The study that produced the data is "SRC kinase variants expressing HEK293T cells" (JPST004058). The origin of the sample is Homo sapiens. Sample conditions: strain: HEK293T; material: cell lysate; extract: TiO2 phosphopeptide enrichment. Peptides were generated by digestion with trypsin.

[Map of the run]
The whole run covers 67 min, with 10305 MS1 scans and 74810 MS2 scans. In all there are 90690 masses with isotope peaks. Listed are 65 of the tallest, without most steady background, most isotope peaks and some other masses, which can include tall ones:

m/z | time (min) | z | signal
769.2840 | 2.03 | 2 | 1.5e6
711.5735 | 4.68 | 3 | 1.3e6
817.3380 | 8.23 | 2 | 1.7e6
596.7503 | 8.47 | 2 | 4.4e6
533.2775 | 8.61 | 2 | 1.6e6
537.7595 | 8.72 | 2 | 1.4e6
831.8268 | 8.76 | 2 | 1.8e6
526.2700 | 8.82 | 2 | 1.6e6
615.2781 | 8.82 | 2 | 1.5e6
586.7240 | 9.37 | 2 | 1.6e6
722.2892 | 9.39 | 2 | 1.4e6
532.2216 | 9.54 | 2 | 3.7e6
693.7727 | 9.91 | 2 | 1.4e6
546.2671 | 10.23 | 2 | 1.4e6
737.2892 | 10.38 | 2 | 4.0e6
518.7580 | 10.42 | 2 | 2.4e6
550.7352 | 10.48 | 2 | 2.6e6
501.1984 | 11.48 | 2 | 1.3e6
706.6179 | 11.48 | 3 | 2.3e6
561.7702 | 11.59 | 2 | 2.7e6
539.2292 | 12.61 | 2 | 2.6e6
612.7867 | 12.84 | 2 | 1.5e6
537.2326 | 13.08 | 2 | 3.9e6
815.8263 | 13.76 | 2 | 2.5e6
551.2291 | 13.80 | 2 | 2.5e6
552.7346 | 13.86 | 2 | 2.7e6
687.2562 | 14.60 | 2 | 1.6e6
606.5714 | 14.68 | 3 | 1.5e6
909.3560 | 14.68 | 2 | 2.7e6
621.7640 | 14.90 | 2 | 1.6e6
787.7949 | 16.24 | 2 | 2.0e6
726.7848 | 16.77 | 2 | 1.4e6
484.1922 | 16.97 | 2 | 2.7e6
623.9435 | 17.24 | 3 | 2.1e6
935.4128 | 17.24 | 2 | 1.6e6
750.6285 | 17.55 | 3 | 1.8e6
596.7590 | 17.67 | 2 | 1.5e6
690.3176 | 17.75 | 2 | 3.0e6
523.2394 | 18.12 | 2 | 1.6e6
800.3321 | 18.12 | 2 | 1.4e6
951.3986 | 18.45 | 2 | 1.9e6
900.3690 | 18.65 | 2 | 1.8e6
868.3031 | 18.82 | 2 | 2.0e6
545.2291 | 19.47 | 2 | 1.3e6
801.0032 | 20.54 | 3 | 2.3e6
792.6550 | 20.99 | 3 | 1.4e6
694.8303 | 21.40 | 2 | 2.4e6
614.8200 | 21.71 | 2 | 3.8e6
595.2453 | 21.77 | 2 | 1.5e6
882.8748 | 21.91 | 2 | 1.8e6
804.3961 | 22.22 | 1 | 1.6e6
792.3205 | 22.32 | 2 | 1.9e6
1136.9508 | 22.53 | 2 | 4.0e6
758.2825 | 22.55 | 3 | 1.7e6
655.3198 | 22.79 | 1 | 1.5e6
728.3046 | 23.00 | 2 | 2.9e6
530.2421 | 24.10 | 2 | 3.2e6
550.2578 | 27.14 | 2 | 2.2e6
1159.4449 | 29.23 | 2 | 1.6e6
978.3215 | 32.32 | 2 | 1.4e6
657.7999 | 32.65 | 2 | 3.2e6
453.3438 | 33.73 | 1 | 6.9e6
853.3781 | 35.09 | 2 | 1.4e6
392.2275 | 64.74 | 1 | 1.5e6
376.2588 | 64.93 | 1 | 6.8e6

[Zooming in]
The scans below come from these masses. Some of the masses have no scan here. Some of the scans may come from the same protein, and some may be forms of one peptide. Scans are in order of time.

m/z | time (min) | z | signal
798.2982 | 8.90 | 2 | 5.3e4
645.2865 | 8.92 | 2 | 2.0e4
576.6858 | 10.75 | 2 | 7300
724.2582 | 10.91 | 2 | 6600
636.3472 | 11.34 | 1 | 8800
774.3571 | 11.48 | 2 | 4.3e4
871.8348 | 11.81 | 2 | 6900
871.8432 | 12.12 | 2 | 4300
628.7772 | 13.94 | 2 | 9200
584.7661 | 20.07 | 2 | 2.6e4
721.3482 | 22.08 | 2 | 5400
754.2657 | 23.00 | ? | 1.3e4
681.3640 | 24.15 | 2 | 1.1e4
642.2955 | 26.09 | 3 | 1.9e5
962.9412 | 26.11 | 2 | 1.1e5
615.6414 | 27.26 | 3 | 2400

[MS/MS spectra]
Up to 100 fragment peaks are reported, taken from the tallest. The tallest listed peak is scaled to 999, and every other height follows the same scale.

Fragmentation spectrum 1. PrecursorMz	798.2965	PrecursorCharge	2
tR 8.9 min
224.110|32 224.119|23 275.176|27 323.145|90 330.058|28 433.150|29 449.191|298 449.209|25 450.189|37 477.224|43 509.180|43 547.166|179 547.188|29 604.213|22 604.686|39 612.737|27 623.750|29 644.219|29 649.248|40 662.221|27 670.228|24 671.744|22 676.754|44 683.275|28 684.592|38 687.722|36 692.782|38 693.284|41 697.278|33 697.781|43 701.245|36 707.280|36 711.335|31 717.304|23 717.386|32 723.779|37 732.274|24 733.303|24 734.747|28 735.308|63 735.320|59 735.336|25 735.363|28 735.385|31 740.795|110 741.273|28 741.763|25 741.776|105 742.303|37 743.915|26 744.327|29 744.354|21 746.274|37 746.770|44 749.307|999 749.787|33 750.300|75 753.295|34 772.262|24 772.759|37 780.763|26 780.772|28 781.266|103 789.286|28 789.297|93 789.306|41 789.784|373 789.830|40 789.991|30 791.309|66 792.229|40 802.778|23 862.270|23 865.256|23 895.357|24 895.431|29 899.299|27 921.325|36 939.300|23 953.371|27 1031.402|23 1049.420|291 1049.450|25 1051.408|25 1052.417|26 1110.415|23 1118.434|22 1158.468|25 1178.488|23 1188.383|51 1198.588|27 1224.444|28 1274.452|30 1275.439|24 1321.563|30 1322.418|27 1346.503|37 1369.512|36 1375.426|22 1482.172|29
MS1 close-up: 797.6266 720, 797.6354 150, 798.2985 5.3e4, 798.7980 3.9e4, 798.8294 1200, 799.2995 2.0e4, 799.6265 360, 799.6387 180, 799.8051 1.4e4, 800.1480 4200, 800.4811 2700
Peptide: NHAGS(+79.97)PGC(+57.02)EESDAGK (0.99)
Assigned peaks: parent-H3PO4 2+ at 749.307, parent-NH3 2+ at 789.784, b5-H3PO4 at 449.191, y10 at 1049.420, b5 at 547.166, b3 at 323.145, y7 at 735.320, b11-H2O at 1188.383, y5 at 477.224, b7 at 701.245, b13-H2O 2+ at 687.722, a2 at 224.110, y13-H3PO4 2+ at 623.750, b6 at 644.219, parent-H2O 2+ at 789.286, y14 2+ at 741.273, y3 at 275.176, y14-H2O 2+ at 732.274, y8 at 895.357, y10-H2O at 1031.402, y7-H2O at 717.304, y11-H3PO4 at 1118.434, b13-NH3 at 1375.426

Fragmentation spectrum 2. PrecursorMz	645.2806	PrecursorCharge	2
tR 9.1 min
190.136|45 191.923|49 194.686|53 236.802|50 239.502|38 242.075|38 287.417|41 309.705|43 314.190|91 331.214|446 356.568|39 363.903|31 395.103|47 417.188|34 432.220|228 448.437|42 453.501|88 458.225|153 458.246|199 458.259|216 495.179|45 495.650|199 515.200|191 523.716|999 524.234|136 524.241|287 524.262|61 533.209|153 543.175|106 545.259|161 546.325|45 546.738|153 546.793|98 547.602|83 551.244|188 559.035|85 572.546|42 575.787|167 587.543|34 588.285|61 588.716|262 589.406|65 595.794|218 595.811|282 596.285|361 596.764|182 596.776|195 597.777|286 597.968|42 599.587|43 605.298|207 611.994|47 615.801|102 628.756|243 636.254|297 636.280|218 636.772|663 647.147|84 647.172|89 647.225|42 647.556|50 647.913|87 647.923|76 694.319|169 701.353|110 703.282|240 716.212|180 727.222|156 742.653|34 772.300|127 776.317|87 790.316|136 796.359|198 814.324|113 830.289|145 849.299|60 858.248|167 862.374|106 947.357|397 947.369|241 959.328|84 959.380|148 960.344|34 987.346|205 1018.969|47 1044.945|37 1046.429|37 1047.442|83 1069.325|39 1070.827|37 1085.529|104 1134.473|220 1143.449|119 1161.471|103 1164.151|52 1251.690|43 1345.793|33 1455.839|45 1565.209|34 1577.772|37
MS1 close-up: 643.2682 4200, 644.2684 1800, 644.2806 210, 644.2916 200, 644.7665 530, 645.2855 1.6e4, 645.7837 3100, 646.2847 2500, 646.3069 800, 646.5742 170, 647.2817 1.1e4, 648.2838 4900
Peptide: KDVDEY(+79.97)ERR (0.99)
Assigned peaks: y7 2+ at 523.716, parent-NH3 2+ at 636.772, y2 at 331.214, y6 at 947.357, parent-H3PO4 2+ at 596.285, y4 at 703.282, parent-H2O 2+ at 636.280, y7-NH3 2+ at 515.200, b4 at 458.225, b6 at 830.289, y8-H2O at 1143.449, y5-H2O at 814.324, y8 at 1161.471, y2-NH3 at 314.190, b7 at 959.328, y7 at 1046.429

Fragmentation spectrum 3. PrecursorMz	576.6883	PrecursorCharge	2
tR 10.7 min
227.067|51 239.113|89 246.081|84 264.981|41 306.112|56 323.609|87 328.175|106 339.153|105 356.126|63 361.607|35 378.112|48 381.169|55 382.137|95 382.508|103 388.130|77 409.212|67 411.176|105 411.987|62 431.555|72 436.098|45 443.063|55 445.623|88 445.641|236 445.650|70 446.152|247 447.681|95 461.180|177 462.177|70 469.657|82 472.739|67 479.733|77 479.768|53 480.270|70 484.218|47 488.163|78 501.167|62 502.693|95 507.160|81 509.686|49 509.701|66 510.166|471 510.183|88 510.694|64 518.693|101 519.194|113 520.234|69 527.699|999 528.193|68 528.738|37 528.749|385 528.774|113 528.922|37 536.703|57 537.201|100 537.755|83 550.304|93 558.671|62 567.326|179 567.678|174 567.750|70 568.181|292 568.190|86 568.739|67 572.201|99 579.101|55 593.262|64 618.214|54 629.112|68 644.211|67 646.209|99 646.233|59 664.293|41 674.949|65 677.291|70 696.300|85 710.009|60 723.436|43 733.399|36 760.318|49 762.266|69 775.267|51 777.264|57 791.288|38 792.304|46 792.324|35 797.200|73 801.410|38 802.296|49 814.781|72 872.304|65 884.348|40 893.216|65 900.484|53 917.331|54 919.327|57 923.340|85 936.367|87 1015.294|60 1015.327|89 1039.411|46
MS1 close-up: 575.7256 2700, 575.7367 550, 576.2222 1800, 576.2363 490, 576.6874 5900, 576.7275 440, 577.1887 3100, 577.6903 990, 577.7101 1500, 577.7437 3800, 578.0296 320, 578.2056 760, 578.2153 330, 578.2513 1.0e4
Peptide: HGS(+79.97)FHEDED (0.99)
Assigned peaks: parent-H3PO4 2+ at 527.699, b8 2+ at 510.166, parent-NH3 2+ at 568.181, b7 2+ at 445.641, b8-H3PO4 2+ at 461.180, parent-H2O 2+ at 567.678, b4-H3PO4 at 411.176, b5 at 646.209, internal-HED at 382.137, b5 2+ at 323.609, y4 at 507.160, b6 2+ at 388.130, b6-H3PO4 at 677.291, y5 at 644.211, b8-H2O 2+ at 501.167, y8 at 1015.294, a5 at 618.214, y8-H3PO4 at 917.331, b6 at 775.267, y3 at 378.112, b7-H3PO4 at 792.304, y6 at 791.288

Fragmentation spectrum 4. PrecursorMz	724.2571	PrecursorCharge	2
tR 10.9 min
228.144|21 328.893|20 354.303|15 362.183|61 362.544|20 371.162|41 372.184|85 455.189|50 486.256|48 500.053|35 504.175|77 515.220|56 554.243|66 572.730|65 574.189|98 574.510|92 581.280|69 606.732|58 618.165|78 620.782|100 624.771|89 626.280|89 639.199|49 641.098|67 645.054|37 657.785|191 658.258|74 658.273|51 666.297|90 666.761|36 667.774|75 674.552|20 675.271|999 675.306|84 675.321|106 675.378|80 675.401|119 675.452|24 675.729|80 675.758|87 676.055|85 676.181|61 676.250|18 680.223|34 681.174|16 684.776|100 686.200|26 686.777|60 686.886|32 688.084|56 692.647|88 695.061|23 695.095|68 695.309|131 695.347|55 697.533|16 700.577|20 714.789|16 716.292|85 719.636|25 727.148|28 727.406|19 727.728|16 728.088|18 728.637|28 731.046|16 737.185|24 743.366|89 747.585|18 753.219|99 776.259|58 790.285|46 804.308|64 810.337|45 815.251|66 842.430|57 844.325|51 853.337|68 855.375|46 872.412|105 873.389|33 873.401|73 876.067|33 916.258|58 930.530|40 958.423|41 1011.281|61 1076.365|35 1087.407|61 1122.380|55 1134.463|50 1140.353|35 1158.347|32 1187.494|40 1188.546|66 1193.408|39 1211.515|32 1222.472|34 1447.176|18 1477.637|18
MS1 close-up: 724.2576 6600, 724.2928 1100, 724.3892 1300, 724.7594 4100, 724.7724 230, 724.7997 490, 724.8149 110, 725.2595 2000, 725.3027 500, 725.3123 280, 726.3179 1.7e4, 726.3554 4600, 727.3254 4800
Peptide: RAS(+79.97)Y(+79.97)DYNQDR (0.99)
Assigned peaks: parent-H3PO4 2+ at 675.271, y5 at 695.309, b6 at 916.258, y4-NH3 at 515.220, y8-H3PO4 at 1122.380, y6 at 810.337, y9-H3PO4 at 1193.408, b8-H2O at 1140.353, b8 at 1158.347, b2 at 228.144

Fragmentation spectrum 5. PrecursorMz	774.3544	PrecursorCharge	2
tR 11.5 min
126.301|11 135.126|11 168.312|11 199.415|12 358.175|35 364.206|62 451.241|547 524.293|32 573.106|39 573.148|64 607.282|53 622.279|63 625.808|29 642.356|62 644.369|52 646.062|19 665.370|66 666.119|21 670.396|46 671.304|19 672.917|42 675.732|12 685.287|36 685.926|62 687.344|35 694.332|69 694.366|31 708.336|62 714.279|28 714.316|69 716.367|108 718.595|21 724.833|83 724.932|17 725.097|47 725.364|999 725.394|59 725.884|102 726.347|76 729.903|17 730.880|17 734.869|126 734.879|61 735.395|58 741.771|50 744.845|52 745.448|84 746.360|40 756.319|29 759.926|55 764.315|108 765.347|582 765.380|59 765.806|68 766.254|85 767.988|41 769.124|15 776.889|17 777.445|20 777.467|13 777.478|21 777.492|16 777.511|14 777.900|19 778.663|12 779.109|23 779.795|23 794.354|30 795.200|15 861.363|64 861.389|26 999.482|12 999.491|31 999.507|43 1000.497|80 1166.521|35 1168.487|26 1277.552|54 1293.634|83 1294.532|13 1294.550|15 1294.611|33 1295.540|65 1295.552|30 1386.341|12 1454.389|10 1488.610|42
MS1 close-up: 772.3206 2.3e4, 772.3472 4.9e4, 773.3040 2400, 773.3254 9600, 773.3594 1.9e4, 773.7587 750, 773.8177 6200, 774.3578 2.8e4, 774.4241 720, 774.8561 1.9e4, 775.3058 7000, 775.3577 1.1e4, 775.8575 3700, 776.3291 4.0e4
Peptide: RPQS(+79.97)PGASPSQAER (0.85)
Assigned peaks: parent-H3PO4 2+ at 725.364, parent-H2O 2+ at 765.347, b4-H3PO4 at 451.241, y13-H3PO4 at 1293.634, b8 at 861.363, b3-H2O at 364.206, b6-H2O at 685.287, y6 at 687.344, y3-NH3 at 358.175, b7-H2O at 756.319, y12 at 1294.550, y10 at 999.482

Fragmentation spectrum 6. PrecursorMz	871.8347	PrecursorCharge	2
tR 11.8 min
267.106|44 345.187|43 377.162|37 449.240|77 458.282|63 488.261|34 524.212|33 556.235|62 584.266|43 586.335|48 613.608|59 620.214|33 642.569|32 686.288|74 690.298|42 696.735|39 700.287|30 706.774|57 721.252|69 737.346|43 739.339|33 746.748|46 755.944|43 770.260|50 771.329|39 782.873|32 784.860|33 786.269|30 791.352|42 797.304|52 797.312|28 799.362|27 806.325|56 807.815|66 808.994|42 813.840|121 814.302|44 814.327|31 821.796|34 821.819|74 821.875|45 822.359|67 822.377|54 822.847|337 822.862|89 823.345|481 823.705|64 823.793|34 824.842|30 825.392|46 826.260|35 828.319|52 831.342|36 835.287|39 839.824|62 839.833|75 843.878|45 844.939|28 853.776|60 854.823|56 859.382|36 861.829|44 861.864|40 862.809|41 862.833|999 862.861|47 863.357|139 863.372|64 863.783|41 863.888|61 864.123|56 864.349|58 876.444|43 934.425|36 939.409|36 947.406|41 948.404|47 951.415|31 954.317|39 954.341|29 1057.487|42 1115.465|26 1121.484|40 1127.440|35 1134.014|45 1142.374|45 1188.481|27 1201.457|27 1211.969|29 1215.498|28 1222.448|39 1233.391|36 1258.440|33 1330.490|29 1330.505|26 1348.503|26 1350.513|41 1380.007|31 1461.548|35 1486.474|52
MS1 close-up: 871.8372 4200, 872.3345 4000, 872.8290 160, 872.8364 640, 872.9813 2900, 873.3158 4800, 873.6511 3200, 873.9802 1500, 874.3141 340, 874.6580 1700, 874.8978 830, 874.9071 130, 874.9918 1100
Peptide: EHQEM(+15.99)DEGSQS(+79.97)LEK (0.75) / EHQEM(+15.99)DEGS(+79.97)QSLEK (0.15)
Assigned peaks under the best match: parent-H2O 2+ at 862.833, parent-H3PO4 2+ 13C at 823.345, parent-H3PO4 2+ at 822.847, parent-CH4SO 2+ at 839.833, y4 at 556.235, b2 at 267.106, y10-H3PO4 at 1121.484, b8-H2O at 954.317, y6 at 771.329, b3-H2O at 377.162, b4 at 524.212, b6 at 786.269, y11-H2O at 1330.490, y10-H2O at 1201.457, y11 at 1348.503

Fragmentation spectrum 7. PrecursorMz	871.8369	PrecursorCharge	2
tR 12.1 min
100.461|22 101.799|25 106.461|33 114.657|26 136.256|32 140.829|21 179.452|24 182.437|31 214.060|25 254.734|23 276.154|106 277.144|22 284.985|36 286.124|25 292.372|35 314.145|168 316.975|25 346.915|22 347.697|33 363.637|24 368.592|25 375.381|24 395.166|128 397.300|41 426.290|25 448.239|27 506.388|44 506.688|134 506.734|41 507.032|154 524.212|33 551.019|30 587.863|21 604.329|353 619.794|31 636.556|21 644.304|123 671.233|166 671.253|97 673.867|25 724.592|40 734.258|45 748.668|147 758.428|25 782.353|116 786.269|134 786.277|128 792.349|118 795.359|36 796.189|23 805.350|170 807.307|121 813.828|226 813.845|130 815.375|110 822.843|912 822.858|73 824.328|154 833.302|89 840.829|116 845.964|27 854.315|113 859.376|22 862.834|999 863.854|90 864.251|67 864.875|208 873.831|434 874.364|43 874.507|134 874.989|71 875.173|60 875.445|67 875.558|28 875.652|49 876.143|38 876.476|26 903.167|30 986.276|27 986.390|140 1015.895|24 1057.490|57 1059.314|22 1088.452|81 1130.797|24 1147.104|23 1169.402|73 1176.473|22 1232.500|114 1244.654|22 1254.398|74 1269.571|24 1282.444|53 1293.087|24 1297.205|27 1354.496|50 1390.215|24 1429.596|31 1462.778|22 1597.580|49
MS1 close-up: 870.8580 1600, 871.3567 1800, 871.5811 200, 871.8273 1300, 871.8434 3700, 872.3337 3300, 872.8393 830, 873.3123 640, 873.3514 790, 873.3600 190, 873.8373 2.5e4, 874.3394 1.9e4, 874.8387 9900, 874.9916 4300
Peptide: EHQEM(+15.99)DEGSQS(+79.97)LEK (0.50) / EHQEM(+15.99)DEGS(+79.97)QSLEK (0.40)
Assigned peaks under the best match: parent-H2O 2+ at 862.834, parent-H3PO4 2+ at 822.843, b6 at 786.269, b3 at 395.166, y13 2+ at 807.307, y2 at 276.154, b5 at 671.253, b10-H2O at 1169.402, b12 2+ at 734.258, b4 at 524.212

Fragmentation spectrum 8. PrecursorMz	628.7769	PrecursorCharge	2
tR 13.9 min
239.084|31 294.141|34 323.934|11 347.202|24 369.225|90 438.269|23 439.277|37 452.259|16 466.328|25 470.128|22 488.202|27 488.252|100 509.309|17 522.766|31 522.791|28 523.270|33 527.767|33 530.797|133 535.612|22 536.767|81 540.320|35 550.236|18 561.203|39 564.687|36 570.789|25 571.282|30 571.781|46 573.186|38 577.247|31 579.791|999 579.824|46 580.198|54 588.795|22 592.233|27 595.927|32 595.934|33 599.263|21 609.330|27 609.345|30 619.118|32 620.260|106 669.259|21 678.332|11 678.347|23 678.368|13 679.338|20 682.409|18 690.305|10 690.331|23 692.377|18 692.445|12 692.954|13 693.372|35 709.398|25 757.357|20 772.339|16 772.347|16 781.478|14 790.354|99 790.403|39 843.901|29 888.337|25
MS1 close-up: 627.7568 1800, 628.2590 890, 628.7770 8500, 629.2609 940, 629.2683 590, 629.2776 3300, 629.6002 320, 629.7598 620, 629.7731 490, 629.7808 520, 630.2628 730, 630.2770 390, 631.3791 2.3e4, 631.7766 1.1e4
Peptide: NS(+79.97)PVTKT(+79.97)PPR (0.99)
Assigned peaks: parent-H3PO4 2+ at 579.791, parent-NH3 2+ at 620.260, y8 2+ at 488.252, b7-H3PO4 at 790.354, y3 at 369.225, b5-H2O at 561.203, y9-H3PO4 2+ 13C at 523.270, y9-H3PO4 2+ at 522.766, b6-H3PO4 at 609.330, b7 at 888.337, y4 at 550.236, y4-H3PO4 at 452.259, y5 at 678.332

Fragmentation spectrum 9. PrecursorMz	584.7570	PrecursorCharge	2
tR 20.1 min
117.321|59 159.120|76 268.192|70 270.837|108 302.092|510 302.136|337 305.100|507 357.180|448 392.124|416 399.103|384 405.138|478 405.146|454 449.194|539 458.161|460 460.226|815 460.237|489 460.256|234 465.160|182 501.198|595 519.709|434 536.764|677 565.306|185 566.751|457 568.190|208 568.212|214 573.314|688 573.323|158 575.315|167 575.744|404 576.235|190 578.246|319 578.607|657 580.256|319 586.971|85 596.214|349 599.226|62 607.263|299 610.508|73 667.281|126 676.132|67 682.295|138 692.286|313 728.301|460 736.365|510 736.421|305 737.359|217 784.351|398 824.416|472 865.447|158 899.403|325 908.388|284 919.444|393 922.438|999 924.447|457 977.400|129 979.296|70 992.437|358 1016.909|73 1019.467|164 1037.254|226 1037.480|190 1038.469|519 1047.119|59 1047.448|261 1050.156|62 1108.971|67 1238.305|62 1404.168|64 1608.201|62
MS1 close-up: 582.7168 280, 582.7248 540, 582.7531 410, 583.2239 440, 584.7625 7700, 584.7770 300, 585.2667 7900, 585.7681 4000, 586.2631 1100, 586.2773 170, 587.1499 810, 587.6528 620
Peptide: MDGEYLGNNR (0.99)
Assigned peaks: y8 at 922.438, y4 at 460.226, y5 at 573.314, y6 at 736.365, parent-H2O 2+ at 575.744, b5 at 596.214, a5 at 568.212, parent-NH3 2+ at 576.235, y9 at 1037.480, internal-DGEY at 465.160, y9-H2O at 1019.467

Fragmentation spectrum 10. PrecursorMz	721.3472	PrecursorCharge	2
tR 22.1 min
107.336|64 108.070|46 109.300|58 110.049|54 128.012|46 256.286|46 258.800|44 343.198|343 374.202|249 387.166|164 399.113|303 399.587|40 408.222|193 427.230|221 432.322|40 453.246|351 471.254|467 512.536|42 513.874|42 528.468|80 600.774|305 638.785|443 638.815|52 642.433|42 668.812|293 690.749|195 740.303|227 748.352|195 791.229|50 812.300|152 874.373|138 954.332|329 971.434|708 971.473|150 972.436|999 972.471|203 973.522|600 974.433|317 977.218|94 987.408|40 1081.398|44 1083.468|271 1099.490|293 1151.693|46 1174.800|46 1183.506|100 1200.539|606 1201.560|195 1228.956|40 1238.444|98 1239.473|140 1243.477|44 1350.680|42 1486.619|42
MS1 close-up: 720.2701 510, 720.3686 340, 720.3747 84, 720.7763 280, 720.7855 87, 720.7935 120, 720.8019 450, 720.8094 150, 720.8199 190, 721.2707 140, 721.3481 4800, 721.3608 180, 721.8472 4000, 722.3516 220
Peptide: IQTQPGY(+79.97)ANTLR (0.90)
Assigned peaks: y8 at 971.434, y10 at 1200.539, b4 at 471.254, b4-H2O at 453.246, b3 at 343.198, y10 2+ at 600.774, y9 at 1099.490, y7 at 874.373, y10-NH3 at 1183.506

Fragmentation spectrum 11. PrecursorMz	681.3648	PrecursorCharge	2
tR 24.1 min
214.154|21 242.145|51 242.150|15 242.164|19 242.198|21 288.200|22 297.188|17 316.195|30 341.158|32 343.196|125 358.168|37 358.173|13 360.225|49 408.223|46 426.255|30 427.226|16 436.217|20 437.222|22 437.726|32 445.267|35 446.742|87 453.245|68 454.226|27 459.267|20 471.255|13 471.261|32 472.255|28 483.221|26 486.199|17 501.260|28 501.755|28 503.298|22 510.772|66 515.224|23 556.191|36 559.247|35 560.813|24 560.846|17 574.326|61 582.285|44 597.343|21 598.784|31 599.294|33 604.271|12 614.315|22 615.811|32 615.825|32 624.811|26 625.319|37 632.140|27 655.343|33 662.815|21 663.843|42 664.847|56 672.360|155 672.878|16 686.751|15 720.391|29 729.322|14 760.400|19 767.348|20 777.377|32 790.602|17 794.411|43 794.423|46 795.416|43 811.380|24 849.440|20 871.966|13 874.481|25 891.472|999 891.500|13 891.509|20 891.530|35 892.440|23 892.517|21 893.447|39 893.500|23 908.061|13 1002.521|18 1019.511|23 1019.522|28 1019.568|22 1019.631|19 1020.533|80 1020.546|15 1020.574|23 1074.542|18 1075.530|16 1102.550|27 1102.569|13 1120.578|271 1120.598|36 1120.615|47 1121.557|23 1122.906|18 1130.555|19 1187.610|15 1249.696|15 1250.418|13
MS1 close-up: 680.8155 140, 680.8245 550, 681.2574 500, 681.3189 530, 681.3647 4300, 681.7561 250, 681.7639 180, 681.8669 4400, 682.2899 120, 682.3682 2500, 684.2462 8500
Compared with scan 10, this peptide measures about 79.96 Da lighter. The peaks in common include that scan's b3 and b4. Shifted by that mass: that scan's y7 to 794.411, y8 to 891.472, y9 to 1019.522, y10 to 1120.578.
Peptide: IQTQPGYANTLR (0.99)
Assigned peaks: y8 at 891.472, y10 at 1120.578, parent-H2O 2+ at 672.360, b3 at 343.196, b4-H2O at 453.245, y5 at 574.326, y7 13C at 795.416, y7 at 794.411, b6 at 625.319, y11-H2O 2+ at 615.811, y8-NH3 2+ at 437.726, y7-NH3 at 777.377, y9-NH3 2+ at 501.755, y9-H2O 2+ at 501.260, y9 at 1019.522, b4-NH3 at 454.226, y11 2+ at 624.811, y4 at 503.298, y2 at 288.200, a2 at 214.154, b10 at 1074.542, b11 at 1187.610, b2 at 242.150, internal-QTQ at 358.173, b4 at 471.255, y10-H2O at 1102.569, internal-PGYANT at 604.271

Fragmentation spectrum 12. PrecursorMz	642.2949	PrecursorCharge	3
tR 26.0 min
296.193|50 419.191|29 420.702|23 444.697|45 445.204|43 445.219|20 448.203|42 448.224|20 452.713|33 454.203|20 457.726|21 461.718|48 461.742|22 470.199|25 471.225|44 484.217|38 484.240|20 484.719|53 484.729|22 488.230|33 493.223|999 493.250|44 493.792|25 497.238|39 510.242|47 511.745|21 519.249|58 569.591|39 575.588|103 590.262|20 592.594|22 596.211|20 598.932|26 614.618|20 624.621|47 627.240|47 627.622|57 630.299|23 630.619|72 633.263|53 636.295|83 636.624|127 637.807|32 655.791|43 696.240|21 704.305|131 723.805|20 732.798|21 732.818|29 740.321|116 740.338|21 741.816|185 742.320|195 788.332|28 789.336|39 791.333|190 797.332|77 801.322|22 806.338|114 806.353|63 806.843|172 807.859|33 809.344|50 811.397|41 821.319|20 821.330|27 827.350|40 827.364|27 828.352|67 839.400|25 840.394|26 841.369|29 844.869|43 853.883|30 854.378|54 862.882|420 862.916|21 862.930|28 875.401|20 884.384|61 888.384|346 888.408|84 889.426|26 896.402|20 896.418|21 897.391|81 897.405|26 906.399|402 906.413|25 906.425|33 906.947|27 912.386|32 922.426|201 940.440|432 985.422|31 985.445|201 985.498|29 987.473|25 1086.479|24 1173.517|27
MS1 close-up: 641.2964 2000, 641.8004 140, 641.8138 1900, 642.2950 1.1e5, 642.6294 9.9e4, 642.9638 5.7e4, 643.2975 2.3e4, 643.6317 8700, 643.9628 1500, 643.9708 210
Peptide: LSLEGDHSTPPSAY(+79.97)GSVK (0.99)
Assigned peaks: y9 2+ at 493.223, b9 at 940.440, y16 2+ at 862.882, y17 2+ at 906.399, y8 at 888.384, y9 at 985.445, b9-H2O at 922.426, y14 2+ 13C at 742.320, y7 at 791.333, y14 2+ at 741.816, y15 2+ 13C at 806.843, y6 at 704.305, parent-NH3 3+ at 636.624, y15 2+ at 806.338, y16 3+ at 575.588, parent-H2O 3+ at 636.295, y17-H2O 2+ at 897.391, y15-H2O 2+ at 797.332, b10 2+ at 519.249, y16-NH3 2+ at 854.378, y5 at 633.263, b3-H2O at 296.193, b9-H2O 2+ at 461.718, b10-H2O 2+ at 510.242, y8 2+ at 444.697, y12 2+ at 655.791, a8 at 811.397, y9-H2O 2+ at 484.217, b13-H2O 2+ at 637.807, y16-H2O 2+ at 853.883, y14-H2O 2+ at 732.818, y11 at 1173.517, b8 at 839.400, y10 at 1086.479, internal-PPSAY(+79.97) at 596.211

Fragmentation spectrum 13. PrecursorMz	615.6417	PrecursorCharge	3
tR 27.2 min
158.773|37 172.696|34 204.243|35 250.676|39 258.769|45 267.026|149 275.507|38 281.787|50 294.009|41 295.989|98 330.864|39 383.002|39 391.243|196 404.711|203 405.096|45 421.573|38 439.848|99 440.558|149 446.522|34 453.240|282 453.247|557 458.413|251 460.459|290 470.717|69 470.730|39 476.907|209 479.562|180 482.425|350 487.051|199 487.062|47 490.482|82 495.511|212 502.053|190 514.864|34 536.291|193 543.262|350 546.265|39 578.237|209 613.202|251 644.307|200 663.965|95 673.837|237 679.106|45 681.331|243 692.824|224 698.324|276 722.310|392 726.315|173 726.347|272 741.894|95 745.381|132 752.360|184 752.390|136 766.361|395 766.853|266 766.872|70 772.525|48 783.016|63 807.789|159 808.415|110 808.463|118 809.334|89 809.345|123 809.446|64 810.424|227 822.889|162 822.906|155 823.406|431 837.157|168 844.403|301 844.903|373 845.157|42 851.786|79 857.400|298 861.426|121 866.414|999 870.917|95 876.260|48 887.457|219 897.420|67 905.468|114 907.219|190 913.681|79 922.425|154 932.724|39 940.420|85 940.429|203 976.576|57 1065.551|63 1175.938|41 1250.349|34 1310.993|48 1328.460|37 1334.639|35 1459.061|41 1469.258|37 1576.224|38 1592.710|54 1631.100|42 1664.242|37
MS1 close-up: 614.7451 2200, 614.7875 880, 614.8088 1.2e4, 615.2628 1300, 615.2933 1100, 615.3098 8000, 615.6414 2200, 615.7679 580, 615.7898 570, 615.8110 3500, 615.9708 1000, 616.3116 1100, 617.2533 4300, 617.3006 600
Relative to scan 12, this peptide measures about 79.96 Da lighter. Shared peaks include scan 12's b9. Moved by the same mass, divided by the ion's charge: scan 12's y8 to 808.415, y8 2+ to 404.711, y9 to 905.468, y9 2+ to 453.240, y15 2+ to 766.361.
Peptide: LSLEGDHSTPPSAYGSVK (0.90)
Assigned peaks: y17 2+ at 866.414, y15 2+ at 766.361, y17-H2O 2+ at 857.400, y9 2+ at 453.240, y14-H2O 2+ at 692.824, y9-H2O at 887.457, y8 2+ at 404.711, b9 at 940.429, b7 at 752.360, y16 2+ at 822.889, b9-H2O at 922.425, y9 at 905.468, y8 at 808.415, b9 2+ at 470.717

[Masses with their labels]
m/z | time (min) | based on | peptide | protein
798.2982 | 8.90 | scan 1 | NHAGS(+79.97)PGC(+57.02)EESDAGK | CASP2
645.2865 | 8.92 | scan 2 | KDVDEY(+79.97)ERR | SPEN
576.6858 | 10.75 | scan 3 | HGS(+79.97)FHEDED | SPEN
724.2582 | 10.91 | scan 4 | RAS(+79.97)Y(+79.97)DYNQDR | SPEN
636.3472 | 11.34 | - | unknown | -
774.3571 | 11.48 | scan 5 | RPQS(+79.97)PGASPSQAER | SPEN
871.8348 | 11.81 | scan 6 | EHQEM(+15.99)DEGSQS(+79.97)LEK (site uncertain) | AHCTF1
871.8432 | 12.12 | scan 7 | EHQEM(+15.99)DEGSQS(+79.97)LEK (site uncertain) | AHCTF1
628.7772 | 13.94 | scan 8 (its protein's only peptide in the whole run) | NS(+79.97)PVTKT(+79.97)PPR | EIF4EBP1 (rests on one peptide)
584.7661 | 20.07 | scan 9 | MDGEYLGNNR | SPEN
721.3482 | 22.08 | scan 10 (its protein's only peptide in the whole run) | IQTQPGY(+79.97)ANTLR | SLC25A3 (rests on one peptide)
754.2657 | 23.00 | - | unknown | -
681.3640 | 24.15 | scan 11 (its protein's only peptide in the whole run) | IQTQPGYANTLR | SLC25A3 (rests on one peptide)
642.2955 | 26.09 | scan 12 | LSLEGDHSTPPSAY(+79.97)GSVK | ANXA2 (or a close relative)
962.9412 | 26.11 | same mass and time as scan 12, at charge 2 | LSLEGDHSTPPSAY(+79.97)GSVK | ANXA2 (or a close relative)
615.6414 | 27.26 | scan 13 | LSLEGDHSTPPSAYGSVK | ANXA2 (or a close relative)

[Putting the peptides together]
- Scans 2, 3, 4, 5 and 9: 5 peptides of Msx2-interacting protein (SPEN, Q96T58). These scans cover residues 496-505, 621-630, 733-746, 1197-1205 and 1266-1274 of its 3664 residues.